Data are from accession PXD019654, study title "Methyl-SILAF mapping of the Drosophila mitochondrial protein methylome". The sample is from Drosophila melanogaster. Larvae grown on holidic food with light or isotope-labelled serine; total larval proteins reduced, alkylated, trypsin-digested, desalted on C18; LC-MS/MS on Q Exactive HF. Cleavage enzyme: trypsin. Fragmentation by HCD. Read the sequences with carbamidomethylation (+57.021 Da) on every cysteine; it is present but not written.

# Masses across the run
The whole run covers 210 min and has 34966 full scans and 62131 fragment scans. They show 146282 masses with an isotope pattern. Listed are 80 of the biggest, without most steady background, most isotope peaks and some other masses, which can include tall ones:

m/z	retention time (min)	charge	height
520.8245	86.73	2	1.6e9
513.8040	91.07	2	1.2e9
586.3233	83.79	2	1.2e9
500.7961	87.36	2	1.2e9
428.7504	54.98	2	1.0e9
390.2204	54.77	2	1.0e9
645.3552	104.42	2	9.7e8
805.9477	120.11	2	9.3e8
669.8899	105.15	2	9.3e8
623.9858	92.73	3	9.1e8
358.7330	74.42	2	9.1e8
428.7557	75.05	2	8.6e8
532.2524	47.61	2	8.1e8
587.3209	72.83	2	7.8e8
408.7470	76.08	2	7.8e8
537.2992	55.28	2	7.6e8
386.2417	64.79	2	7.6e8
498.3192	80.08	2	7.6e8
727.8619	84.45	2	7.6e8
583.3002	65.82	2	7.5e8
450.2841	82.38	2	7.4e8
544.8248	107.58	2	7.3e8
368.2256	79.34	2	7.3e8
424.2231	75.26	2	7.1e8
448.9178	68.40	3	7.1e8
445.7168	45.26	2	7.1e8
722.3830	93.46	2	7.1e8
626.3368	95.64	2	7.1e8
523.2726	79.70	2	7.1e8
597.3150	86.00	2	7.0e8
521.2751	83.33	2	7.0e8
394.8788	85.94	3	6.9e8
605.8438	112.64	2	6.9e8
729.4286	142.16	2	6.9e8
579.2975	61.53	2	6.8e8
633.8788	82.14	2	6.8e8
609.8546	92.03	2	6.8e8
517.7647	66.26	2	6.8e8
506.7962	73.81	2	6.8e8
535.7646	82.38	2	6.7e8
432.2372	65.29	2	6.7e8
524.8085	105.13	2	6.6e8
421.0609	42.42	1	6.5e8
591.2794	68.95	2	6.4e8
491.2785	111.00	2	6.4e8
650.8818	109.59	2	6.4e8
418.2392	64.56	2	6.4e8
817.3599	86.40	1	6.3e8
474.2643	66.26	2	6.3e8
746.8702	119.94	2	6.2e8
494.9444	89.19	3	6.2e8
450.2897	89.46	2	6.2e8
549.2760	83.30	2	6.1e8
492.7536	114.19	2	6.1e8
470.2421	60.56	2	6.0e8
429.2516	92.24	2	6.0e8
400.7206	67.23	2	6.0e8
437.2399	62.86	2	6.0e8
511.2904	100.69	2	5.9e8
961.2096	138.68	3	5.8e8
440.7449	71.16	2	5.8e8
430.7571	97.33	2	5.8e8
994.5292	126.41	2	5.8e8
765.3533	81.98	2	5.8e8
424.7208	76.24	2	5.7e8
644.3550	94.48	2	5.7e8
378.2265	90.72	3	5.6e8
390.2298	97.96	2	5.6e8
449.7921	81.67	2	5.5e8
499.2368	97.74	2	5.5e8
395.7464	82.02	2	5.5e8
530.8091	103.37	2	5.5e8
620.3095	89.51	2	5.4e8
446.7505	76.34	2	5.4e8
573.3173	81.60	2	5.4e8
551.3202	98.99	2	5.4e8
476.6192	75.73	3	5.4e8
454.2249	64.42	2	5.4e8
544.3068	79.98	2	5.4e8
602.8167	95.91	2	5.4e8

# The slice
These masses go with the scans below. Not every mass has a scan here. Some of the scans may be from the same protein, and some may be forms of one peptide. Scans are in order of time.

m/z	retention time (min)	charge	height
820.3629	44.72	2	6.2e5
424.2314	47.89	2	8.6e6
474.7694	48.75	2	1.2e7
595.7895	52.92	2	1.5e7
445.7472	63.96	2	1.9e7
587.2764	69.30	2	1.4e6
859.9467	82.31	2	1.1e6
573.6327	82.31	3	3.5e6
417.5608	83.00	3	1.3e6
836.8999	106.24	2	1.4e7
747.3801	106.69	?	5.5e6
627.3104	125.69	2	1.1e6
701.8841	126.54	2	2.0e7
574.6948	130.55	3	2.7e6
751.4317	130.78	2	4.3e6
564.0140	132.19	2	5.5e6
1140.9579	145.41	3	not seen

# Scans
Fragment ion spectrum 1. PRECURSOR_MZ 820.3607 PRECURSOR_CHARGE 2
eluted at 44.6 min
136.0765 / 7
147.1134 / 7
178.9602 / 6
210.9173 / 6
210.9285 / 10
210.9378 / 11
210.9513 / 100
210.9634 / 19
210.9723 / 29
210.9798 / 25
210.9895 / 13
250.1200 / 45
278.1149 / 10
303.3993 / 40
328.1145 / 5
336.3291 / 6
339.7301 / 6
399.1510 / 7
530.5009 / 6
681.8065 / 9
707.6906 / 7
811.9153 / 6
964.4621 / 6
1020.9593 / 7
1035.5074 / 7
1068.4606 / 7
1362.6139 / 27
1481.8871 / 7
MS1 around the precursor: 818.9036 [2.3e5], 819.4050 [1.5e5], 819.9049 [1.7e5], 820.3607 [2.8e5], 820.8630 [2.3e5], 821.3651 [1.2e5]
Proposed sequence: NYPDDASENTEEKK [0.80]
Source protein: LD24471p (LD24471, O77477), if the peptide is right
Peak annotations: imm(Y) = 136.08; y1 = 147.11; a2 = 250.12; b2 = 278.11; internal-PDD = 328.11; internal-PDDA = 399.15; y12^2 = 681.81; y8 = 964.46; y9 = 1035.51; y12 = 1362.61

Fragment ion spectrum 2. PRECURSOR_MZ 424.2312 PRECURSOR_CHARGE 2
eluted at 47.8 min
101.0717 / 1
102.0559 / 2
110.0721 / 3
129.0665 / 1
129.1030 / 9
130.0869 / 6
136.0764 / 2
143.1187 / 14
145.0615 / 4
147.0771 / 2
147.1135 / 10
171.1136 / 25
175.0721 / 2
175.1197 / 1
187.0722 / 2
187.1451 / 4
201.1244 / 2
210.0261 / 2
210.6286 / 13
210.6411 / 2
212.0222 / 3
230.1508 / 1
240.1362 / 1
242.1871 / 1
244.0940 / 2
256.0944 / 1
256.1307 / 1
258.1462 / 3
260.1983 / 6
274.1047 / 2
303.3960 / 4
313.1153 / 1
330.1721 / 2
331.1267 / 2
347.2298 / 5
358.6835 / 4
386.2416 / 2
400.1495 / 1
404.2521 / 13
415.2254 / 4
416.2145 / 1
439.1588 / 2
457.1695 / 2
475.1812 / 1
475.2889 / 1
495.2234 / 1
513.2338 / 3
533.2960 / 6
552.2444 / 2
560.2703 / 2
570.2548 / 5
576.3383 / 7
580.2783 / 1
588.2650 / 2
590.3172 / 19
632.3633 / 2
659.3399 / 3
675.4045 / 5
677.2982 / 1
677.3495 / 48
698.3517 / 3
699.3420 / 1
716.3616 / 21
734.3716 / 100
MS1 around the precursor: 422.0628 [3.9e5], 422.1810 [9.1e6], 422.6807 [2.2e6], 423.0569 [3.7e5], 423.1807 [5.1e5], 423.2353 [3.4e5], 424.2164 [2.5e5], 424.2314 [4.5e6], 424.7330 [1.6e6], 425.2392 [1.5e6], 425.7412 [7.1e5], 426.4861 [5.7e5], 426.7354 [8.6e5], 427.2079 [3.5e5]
Proposed sequence: LGSGEGSLK [0.99]
Source protein: LD24471p (LD24471, O77477)
Peak annotations: imm(E) = 102.06; y1-H2O = 129.10; y1-NH3 = 130.09; a2 = 143.12; internal-GS = 145.06; y1 = 147.11; b2 = 171.11; internal-GE = 187.07; internal-SL = 201.12; a3 = 230.15; b3-H2O = 240.14; y2-H2O = 242.19; internal-GEG = 244.09; internal-SGE-H2O = 256.09; b3 = 258.15; y2 = 260.20; internal-SGE = 274.10; y7-H2O^2 = 330.17; internal-GSGE = 331.13; y3 = 347.23; y8-H2O^2 = 358.68; y4-H2O = 386.24; y4 = 404.25; p-H2O^2 = 415.23; y5 = 533.30; a7 = 560.27; b7-H2O = 570.25; b7 = 588.27; y6 = 590.32; y7-H2O = 659.34; y7 = 677.35; y8-H2O = 716.36; y8 = 734.37

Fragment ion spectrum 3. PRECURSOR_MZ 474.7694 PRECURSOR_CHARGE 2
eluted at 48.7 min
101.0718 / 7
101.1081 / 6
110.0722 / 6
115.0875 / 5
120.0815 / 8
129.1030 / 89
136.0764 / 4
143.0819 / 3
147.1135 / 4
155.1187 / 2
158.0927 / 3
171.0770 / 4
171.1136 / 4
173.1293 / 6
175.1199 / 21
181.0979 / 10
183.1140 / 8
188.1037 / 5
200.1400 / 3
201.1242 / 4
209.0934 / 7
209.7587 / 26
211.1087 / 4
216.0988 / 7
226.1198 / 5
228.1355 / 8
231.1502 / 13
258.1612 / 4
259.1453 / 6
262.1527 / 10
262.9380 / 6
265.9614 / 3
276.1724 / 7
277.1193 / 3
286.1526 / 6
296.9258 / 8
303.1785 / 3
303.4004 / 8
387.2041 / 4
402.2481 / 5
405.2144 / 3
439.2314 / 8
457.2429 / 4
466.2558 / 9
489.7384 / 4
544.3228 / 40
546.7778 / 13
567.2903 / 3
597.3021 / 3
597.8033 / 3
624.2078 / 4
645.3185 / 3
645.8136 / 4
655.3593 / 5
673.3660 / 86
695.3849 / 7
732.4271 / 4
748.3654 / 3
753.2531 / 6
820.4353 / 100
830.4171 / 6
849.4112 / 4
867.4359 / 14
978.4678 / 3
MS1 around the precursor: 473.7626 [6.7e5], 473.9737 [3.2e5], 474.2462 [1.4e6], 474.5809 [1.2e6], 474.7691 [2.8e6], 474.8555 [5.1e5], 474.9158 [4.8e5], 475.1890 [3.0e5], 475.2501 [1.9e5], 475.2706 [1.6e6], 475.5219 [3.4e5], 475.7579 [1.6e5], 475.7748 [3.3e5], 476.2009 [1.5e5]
Proposed sequence: KFEAAVQR [0.99]
Source protein: LD24471p (LD24471, O77477)
Peak annotations: imm(Q) = 101.07; a1 = 101.11; internal-AA-CO = 115.09; imm(F) = 120.08; internal-AA = 143.08; y1-NH3 = 158.09; internal-AV = 171.11; y1 = 175.12; b2-H2O = 258.16; b2-NH3 = 259.15; b2 = 276.17; internal-FE = 277.12; y2-NH3 = 286.15; y2 = 303.18; b3-H2O = 387.20; y3 = 402.25; b3 = 405.21; p-NH3^2 = 466.26; y5 = 544.32; y6-H2O = 655.36; y6 = 673.37; y7 = 820.44
Likely interfering peptide: INTPQGDKQTYR (3+), giving b2 = 228.14; y3 = 439.23; y4 = 567.29; y5 = 695.38; y7 = 867.44

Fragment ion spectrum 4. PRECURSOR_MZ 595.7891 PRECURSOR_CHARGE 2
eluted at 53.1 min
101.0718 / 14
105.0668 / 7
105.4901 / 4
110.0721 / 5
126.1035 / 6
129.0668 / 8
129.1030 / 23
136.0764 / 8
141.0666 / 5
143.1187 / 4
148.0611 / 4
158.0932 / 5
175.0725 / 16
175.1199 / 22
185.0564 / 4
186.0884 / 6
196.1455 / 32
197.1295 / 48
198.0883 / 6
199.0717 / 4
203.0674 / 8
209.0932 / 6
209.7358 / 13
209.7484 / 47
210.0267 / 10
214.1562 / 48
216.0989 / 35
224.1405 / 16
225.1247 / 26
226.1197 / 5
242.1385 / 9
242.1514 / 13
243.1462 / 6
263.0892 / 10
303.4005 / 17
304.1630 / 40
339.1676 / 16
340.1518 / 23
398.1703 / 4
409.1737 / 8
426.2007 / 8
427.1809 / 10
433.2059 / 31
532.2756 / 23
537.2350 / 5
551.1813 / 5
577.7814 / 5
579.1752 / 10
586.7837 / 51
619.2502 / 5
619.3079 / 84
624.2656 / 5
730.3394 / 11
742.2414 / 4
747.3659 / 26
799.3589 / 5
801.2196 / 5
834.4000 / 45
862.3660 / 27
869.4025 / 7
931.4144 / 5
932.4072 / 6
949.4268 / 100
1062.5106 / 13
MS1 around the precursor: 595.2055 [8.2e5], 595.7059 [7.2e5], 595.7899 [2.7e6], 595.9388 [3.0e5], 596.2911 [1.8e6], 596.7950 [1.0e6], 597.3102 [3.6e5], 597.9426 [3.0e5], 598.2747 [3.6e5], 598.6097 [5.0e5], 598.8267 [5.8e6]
Proposed sequence: QLDSQSVEER [0.99]
Source protein: LD24471p (LD24471, O77477)
Peak annotations: a1 = 101.07; y1-NH3 = 158.09; internal-DS-CO = 175.07; y1 = 175.12; internal-DS-H2O = 185.06; internal-SQ-H2O = 198.09; internal-DS = 203.07; a2 = 214.16; internal-SQ = 216.10; b2-H2O = 224.14; b2-NH3 = 225.12; b2 = 242.15; y2 = 304.16; b3-H2O = 339.17; b3-NH3 = 340.15; b4-H2O = 426.20; b4-NH3 = 427.18; y3 = 433.21; y4 = 532.28; p-H2O^2 = 586.78; y5 = 619.31; y6-NH3 = 730.34; y6 = 747.37; y7 = 834.40; b8-H2O = 869.40; y8-H2O = 931.41; y8-NH3 = 932.41; y8 = 949.43; y9 = 1062.51

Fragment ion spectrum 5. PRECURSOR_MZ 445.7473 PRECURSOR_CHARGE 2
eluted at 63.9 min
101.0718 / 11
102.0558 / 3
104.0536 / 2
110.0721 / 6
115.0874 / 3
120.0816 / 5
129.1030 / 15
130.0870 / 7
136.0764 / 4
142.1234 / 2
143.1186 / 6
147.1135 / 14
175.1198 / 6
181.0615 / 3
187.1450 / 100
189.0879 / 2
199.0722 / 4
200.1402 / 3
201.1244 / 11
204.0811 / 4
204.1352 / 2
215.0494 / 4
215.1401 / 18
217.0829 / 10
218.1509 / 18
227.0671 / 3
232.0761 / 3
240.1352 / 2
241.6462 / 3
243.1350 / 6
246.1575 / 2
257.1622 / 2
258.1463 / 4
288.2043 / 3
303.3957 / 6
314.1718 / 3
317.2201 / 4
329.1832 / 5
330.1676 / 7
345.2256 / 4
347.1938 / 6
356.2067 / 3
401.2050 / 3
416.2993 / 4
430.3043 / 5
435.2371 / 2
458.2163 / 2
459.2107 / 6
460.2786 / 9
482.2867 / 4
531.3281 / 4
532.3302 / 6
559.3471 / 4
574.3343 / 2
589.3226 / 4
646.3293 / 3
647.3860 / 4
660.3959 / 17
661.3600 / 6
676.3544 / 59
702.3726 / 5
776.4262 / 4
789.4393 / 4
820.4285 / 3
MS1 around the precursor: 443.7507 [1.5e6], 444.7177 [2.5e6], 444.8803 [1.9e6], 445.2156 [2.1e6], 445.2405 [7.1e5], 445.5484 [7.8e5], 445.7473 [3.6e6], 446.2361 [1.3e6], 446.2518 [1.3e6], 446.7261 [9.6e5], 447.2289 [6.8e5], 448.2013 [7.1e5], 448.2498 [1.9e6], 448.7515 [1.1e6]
Proposed sequence: TLSELEAK [0.99]
Source protein: LD24471p (LD24471, O77477)
Peak annotations: imm(E) = 102.06; y1-H2O = 129.10; y1-NH3 = 130.09; y1 = 147.11; a2 = 187.15; internal-SE-CO = 189.09; internal-SE-H2O = 199.07; y2-H2O = 200.14; y2-NH3 = 201.12; b2 = 215.14; internal-SE = 217.08; y2 = 218.15; internal-EL = 243.14; internal-LEA = 314.17; y3-H2O = 329.18; y3-NH3 = 330.17; y3 = 347.19; internal-SELE = 459.21; y4 = 460.28; y5 = 589.32; y6 = 676.35; y7 = 789.44
Likely interfering peptide: ACTELGIK (2+), giving b2 = 232.08; y3 = 317.22; y4 = 430.30; y5 = 559.35; y6 = 660.40; y7 = 820.43

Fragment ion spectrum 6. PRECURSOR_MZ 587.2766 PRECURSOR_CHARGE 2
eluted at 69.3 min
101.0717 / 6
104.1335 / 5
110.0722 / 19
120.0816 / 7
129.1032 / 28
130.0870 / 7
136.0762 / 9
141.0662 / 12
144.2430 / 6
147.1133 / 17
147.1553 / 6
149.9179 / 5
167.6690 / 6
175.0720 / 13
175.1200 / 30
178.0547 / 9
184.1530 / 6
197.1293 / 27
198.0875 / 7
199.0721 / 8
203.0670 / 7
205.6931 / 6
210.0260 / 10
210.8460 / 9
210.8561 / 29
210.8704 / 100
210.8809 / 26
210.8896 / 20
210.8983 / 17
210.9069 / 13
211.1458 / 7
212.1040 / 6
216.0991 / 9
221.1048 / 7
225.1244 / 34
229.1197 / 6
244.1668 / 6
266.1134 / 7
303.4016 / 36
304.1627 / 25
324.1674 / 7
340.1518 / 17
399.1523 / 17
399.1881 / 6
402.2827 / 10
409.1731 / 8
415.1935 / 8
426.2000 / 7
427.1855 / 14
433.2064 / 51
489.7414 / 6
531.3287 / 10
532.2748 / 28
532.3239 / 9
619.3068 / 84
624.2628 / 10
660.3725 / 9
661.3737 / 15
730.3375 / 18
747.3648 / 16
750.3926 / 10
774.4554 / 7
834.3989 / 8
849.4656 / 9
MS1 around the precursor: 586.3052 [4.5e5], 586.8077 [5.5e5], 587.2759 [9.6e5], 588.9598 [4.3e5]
Against scan 4, this peptide measures about 17.02 Da lighter. Recurring here: that scan's y1, y2, y3, y4, y5, y6 and y7. Shifted by that mass: scan 4's b2 to 225.12.
Proposed sequence: [Gln->pyro-Glu]-QLDSQSVEER [0.99]
Source protein: LD24471p (LD24471, O77477)
Peak annotations: imm(Q) = 101.07; y1 = 175.12; a2 = 197.13; b2 = 225.12; y2 = 304.16; b3 = 340.15; a4 = 399.19; b4-H2O = 409.17; y3-H2O = 415.19; b4 = 427.19; y3 = 433.21; y4 = 532.27; y5 = 619.31; b6-H2O = 624.26; y6-NH3 = 730.34; y6 = 747.36; y7 = 834.40

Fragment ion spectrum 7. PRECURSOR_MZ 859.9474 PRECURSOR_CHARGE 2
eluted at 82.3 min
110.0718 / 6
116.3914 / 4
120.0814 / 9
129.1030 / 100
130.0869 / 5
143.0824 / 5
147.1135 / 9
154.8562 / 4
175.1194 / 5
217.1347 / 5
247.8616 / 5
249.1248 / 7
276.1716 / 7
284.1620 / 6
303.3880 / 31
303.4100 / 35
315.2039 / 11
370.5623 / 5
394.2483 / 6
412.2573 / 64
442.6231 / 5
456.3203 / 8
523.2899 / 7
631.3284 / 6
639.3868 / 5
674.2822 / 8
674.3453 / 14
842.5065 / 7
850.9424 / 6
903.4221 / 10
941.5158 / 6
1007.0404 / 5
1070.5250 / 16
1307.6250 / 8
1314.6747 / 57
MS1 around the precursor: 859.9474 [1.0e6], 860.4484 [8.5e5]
Proposed sequence: EFKPFESSQVQPPAK [0.90]
Source protein: LD24471p (LD24471, O77477)
Peak annotations: imm(F) = 120.08; y1-H2O = 129.10; y1-NH3 = 130.09; y1 = 147.11; a2 = 249.12; internal-FK = 276.17; y3 = 315.20; y4-H2O = 394.25; y4 = 412.26; y5-NH3 = 523.29; b5-H2O = 631.33; y6 = 639.39; p-H2O^2 = 850.94; y9 = 941.52; b11 = 1307.63; y12 = 1314.67

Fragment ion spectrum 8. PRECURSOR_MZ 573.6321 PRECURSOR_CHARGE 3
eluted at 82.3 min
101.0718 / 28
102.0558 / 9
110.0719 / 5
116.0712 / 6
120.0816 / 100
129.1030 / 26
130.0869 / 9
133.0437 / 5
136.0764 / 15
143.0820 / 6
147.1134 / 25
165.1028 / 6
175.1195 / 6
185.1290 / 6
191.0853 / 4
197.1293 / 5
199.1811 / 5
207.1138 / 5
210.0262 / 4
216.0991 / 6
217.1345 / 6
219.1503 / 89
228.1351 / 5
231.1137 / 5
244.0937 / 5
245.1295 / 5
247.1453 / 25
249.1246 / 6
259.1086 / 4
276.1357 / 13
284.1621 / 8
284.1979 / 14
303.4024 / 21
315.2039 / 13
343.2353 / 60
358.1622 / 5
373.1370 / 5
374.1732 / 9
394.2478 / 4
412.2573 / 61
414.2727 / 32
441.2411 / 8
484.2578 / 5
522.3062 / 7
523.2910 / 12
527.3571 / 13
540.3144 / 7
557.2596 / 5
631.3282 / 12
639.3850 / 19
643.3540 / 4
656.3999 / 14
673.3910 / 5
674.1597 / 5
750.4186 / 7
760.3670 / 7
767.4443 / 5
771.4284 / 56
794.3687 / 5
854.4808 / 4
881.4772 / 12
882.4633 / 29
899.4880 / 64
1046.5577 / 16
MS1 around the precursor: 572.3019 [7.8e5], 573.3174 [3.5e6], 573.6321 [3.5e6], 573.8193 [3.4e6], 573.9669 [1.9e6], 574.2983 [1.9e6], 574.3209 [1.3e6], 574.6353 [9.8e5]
Same neutral mass as scan 7, at another charge and at about the same time. Shared peaks include that scan's y1, y3, y4 and y6.
Proposed sequence: EFKPFESSQVQPPAK [0.99]
Source protein: LD24471p (LD24471, O77477)
Peak annotations: imm(Q) = 101.07; a1 = 102.06; imm(F) = 120.08; y1-H2O = 129.10; y1-NH3 = 130.09; y1 = 147.11; a2 = 249.12; b2-H2O = 259.11; y3 = 315.20; internal-PFE = 374.17; y4-H2O = 394.25; y4 = 412.26; b4-H2O = 484.26; y5-NH3 = 523.29; y5 = 540.31; b5-H2O = 631.33; y6 = 639.39; y7-NH3 = 750.42; b6-H2O = 760.37; y7 = 767.44; y8 = 854.48

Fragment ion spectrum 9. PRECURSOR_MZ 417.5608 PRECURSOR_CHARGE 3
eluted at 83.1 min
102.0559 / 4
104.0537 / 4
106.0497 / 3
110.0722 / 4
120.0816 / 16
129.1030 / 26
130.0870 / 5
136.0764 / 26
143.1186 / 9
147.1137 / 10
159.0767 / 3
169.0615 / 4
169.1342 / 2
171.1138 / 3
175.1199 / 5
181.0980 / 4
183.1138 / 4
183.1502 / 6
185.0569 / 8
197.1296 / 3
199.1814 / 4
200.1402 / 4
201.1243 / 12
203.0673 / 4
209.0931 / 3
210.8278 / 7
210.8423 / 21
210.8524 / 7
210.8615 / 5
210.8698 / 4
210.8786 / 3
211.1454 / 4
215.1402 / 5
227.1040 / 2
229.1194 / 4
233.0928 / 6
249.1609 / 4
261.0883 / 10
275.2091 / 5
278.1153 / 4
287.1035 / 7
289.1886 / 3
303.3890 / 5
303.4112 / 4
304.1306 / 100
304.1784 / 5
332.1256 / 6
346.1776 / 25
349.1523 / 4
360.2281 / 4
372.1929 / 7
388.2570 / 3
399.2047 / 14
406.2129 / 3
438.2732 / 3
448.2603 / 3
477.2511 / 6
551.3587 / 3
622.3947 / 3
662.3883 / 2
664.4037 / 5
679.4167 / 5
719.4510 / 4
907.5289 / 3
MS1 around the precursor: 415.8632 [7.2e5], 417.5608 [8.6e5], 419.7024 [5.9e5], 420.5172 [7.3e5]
Proposed sequence: DDIDIQIYKK [0.90]
Source protein: LD24471p (LD24471, O77477)
Peak annotations: y1-H2O = 129.10; y1-NH3 = 130.09; imm(Y) = 136.08; y1 = 147.11; a2 = 203.07; y2 = 275.21; y3 = 438.27; y4 = 551.36; y5-NH3 = 662.39; y5 = 679.42; y7 = 907.53

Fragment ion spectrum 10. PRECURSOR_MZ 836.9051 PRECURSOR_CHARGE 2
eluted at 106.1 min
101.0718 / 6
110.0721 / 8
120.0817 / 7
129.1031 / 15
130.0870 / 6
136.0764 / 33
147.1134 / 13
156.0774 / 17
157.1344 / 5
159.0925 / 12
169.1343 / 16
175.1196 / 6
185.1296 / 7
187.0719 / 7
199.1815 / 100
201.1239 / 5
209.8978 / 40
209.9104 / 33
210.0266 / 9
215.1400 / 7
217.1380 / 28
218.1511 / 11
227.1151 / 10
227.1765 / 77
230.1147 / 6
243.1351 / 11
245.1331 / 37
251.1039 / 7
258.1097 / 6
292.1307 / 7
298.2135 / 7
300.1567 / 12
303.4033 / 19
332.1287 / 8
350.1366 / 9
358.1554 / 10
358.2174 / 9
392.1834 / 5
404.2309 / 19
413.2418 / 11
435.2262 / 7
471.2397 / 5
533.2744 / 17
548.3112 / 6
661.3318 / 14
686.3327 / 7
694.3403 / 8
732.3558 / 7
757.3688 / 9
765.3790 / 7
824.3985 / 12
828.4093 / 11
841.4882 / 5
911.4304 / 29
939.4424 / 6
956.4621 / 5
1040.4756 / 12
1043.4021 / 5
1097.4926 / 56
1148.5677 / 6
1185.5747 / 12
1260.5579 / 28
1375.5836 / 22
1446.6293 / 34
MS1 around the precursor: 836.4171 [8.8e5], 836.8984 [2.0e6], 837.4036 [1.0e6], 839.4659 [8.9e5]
Proposed sequence: LLADYGESYQEWAK [0.90]
Source protein: LD24471p (LD24471, O77477)
Peak annotations: imm(Q) = 101.07; y1-H2O = 129.10; y1-NH3 = 130.09; imm(Y) = 136.08; y1 = 147.11; internal-LA-CO = 157.13; imm(W) = 159.09; internal-LA = 185.13; internal-AD = 187.07; a2 = 199.18; y2-NH3 = 201.12; y2 = 218.15; b2 = 227.18; internal-QE-CO = 230.11; internal-SY = 251.10; internal-QE = 258.11; internal-YQ = 292.13; b3 = 298.21; internal-LAD = 300.16; internal-ADY = 350.14; y3 = 404.23; b4 = 413.24; y4 = 533.27; y5 = 661.33; y6 = 824.40; y7 = 911.43; y8 = 1040.48; y9 = 1097.49; y10 = 1260.56; y11 = 1375.58; y12 = 1446.63

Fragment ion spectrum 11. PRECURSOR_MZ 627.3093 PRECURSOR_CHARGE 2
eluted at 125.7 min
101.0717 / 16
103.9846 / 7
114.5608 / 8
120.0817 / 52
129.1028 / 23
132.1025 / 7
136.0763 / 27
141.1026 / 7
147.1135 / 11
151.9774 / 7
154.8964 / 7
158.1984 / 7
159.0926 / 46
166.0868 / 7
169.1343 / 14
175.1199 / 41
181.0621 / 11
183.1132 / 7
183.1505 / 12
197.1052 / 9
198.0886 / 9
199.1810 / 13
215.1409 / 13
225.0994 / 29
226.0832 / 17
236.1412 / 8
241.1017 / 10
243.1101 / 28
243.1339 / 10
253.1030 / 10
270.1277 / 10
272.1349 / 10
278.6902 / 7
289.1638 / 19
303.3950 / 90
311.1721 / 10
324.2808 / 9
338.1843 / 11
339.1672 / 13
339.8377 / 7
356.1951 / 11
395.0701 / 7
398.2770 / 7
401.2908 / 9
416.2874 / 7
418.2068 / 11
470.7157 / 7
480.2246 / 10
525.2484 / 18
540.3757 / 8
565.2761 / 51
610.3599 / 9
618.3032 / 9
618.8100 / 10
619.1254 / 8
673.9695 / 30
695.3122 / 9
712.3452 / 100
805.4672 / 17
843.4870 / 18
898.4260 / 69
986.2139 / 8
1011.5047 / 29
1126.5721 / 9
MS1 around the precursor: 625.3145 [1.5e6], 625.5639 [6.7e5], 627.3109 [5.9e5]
Proposed sequence: QNLWFFENR [0.99]
Source protein: LD24471p (LD24471, O77477)
Peak annotations: a1 = 101.07; imm(F) = 120.08; imm(W) = 159.09; y1 = 175.12; b2-H2O = 225.10; b2-NH3 = 226.08; b2 = 243.11; y2-NH3 = 272.13; y2 = 289.16; b3-H2O = 338.18; b3-NH3 = 339.17; b3 = 356.20; y3 = 418.21; b4-NH3 = 525.25; y4 = 565.28; p-H2O^2 = 618.30; p-H2O^2 M+1 = 618.81; y5-NH3 = 695.31; y5 = 712.35; y6 = 898.43; y7 = 1011.50

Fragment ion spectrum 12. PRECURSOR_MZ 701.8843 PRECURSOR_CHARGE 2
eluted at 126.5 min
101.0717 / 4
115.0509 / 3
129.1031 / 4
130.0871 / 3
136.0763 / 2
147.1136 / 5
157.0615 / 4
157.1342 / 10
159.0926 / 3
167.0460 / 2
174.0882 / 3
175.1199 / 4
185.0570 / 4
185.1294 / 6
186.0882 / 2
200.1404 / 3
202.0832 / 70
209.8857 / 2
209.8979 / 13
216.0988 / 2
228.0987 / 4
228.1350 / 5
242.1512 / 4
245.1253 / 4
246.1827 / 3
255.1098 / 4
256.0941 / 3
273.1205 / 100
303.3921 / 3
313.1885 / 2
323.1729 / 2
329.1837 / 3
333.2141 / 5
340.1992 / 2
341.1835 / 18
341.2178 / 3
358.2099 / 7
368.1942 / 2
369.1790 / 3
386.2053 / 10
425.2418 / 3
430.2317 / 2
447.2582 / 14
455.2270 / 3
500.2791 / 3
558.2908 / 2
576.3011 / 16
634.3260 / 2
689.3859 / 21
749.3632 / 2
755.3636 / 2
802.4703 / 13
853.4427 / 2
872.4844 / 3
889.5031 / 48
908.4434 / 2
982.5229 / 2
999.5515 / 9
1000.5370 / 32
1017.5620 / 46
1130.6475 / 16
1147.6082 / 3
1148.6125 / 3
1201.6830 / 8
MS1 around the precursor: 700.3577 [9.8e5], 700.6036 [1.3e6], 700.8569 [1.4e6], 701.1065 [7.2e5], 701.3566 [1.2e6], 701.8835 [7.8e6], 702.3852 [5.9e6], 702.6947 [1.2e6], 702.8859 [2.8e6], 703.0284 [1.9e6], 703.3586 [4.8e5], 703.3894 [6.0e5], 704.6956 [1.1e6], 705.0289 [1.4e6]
Proposed sequence: SNAIQSLLENSVK [0.99]
Source protein: LD24471p (LD24471, O77477)
Peak annotations: imm(Q) = 101.07; y1-H2O = 129.10; y1-NH3 = 130.09; y1 = 147.11; internal-AI-CO = 157.13; a2 = 174.09; b2-NH3 = 185.06; internal-AI = 185.13; internal-NA = 186.09; b2 = 202.08; internal-QS = 216.10; internal-IQ = 242.15; a3 = 245.13; y2 = 246.18; b3-H2O = 255.11; b3-NH3 = 256.09; b3 = 273.12; internal-AIQ = 313.19; internal-IQS = 329.18; y3 = 333.21; a4 = 358.21; b4-H2O = 368.19; b4-NH3 = 369.18; b4 = 386.21; y4-NH3 = 430.23; y4 = 447.26; y9-H2O^2 = 500.28; y5-H2O = 558.29; y5 = 576.30; y6 = 689.39; y7 = 802.47; y8-NH3 = 872.48; y8 = 889.50; y9-H2O = 999.55; y9-NH3 = 1000.54; y9 = 1017.56; y10 = 1130.65; y11 = 1201.68

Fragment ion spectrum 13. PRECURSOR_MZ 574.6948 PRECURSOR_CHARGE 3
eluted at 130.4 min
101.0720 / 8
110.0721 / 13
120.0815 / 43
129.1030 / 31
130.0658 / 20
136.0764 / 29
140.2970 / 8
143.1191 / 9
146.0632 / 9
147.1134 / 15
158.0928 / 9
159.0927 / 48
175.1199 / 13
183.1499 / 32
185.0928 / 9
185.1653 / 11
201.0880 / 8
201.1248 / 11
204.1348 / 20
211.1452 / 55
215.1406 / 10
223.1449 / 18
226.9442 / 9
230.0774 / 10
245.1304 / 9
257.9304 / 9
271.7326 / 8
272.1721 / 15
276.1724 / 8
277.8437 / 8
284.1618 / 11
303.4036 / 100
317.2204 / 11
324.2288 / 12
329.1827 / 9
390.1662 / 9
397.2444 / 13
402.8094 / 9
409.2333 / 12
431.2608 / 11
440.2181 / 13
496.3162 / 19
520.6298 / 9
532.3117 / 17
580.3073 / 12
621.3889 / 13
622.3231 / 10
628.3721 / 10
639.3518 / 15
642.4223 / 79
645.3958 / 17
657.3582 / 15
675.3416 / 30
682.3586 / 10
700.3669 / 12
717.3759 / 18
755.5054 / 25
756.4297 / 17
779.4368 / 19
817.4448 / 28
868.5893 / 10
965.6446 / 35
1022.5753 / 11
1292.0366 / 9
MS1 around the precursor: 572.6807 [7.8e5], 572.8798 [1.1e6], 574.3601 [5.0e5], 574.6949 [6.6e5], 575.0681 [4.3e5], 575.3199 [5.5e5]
Proposed sequence: QKEASLVPLIPSVLVK with an M+1 precursor [0.90]
Source protein: LD24471p (LD24471, O77477)
Peak annotations: a1 = 101.07; y1-H2O = 129.10; y1 = 147.11; b3-NH3^2 = 185.09; internal-PSV = 284.16; internal-PLI = 324.23; b6^2 = 329.18; internal-SLVP = 397.24; b4-NH3 = 440.22; internal-PSVLV = 496.32; b6-H2O = 639.35; y6 = 642.42; b6 = 657.36; y7 = 755.51; b7 = 756.43; y8 = 868.59; y9 = 965.64

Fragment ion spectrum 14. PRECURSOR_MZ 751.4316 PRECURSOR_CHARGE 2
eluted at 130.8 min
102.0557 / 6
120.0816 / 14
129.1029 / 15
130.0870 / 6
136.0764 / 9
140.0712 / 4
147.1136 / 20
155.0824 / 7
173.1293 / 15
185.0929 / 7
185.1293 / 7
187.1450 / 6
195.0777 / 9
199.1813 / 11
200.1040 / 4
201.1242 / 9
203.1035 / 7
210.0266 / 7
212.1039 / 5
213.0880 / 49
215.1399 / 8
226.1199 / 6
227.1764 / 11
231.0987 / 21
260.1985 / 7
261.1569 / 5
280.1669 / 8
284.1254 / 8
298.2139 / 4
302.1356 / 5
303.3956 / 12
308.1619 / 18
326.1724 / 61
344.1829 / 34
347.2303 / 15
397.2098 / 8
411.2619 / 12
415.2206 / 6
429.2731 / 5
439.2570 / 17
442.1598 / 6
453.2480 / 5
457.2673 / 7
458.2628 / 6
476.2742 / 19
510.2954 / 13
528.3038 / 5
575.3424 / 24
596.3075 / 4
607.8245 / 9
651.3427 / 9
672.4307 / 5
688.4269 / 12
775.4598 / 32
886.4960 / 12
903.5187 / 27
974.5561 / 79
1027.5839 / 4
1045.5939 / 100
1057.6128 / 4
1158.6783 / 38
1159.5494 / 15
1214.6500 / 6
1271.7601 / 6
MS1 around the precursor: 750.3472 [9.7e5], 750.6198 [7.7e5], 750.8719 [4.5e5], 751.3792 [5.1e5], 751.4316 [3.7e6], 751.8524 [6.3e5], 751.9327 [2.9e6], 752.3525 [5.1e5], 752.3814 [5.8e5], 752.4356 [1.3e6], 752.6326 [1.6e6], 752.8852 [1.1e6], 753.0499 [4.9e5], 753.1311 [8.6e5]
Proposed sequence: ETLLAAQSIVESLK [0.99]
Source protein: LD24471p (LD24471, O77477)
Peak annotations: a1 = 102.06; y1-H2O = 129.10; y1-NH3 = 130.09; y1 = 147.11; internal-SI-CO = 173.13; internal-LA = 185.13; internal-TL-CO = 187.15; internal-LL-CO = 199.18; internal-AQ = 200.10; internal-SI = 201.12; a2 = 203.10; b2-H2O = 213.09; internal-TL = 215.14; internal-LL = 227.18; b2 = 231.10; y2 = 260.20; internal-LLA = 298.21; b3-H2O = 326.17; b3 = 344.18; y3 = 347.23; a4 = 429.27; b4-H2O = 439.26; b4 = 457.27; y4-H2O = 458.26; y4 = 476.27; b5-H2O = 510.30; b5 = 528.30; y5 = 575.34; y6 = 688.43; y7 = 775.46; y8-NH3 = 886.50; y8 = 903.52; y9 = 974.56; y10-H2O = 1027.58; y10 = 1045.59; y11 = 1158.68; y12 = 1271.76

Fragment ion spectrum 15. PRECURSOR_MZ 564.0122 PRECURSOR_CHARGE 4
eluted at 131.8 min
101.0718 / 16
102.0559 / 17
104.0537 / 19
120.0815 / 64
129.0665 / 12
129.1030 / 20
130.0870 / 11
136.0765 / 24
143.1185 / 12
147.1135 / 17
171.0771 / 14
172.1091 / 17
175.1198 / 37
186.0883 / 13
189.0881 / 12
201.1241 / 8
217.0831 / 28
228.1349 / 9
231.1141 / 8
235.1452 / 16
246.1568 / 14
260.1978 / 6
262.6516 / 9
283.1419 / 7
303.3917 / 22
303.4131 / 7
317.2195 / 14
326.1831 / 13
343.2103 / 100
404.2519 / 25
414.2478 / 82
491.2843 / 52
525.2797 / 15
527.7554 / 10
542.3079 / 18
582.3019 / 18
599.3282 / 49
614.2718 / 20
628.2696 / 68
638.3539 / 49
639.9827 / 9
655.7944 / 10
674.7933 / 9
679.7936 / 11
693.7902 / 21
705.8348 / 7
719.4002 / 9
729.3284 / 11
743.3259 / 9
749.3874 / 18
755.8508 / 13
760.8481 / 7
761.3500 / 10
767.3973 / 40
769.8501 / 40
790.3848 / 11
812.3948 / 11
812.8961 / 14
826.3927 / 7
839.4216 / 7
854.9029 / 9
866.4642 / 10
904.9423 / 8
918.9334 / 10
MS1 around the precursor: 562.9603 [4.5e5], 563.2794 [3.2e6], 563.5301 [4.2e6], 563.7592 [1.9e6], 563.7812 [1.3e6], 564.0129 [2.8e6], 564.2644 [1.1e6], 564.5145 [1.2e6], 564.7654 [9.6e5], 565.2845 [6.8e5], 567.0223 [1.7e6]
Proposed sequence: unidentified

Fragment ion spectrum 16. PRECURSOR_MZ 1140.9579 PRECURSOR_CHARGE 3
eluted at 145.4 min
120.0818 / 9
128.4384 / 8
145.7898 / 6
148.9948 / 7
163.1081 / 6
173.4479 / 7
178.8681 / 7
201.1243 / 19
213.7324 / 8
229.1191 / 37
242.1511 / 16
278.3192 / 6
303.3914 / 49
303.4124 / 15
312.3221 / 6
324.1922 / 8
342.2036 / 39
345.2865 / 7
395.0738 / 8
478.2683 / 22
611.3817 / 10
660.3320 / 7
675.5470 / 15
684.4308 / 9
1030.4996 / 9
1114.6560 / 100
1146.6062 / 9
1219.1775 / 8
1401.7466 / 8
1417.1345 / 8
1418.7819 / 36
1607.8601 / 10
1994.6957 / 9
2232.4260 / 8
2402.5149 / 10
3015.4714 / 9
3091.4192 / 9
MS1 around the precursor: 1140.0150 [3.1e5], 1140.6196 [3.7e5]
Proposed sequence: unassigned

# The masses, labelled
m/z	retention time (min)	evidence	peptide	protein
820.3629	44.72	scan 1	NYPDDASENTEEKK (uncertain)	LD24471p (O77477), if the peptide is right
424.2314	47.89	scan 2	LGSGEGSLK	LD24471p (O77477)
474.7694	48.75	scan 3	KFEAAVQR	LD24471p (O77477)
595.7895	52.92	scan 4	QLDSQSVEER	LD24471p (O77477)
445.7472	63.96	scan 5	TLSELEAK	LD24471p (O77477)
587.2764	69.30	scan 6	[Gln->pyro-Glu]-QLDSQSVEER	LD24471p (O77477)
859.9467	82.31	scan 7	EFKPFESSQVQPPAK	LD24471p (O77477)
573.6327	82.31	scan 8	EFKPFESSQVQPPAK	LD24471p (O77477)
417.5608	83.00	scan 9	DDIDIQIYKK	LD24471p (O77477)
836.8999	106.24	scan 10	LLADYGESYQEWAK	LD24471p (O77477)
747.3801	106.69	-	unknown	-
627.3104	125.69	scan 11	QNLWFFENR	LD24471p (O77477)
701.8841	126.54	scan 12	SNAIQSLLENSVK	LD24471p (O77477)
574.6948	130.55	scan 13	QKEASLVPLIPSVLVK with an M+1 precursor	LD24471p (O77477)
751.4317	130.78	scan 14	ETLLAAQSIVESLK	LD24471p (O77477)
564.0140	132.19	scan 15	unknown	-
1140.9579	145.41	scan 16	unknown	-

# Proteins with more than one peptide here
- Scans 2, 3, 4, 5, 6, 7, 8, 9, 10, 11, 12, 13 and 14: 11 peptides of LD24471p (LD24471, O77477). These scans cover residues 70-85, 163-177, 212-220, 254-267, 288-300, 310-341, 348-355 and 357-375 of its 406 residues. Scan 1 may belong here too.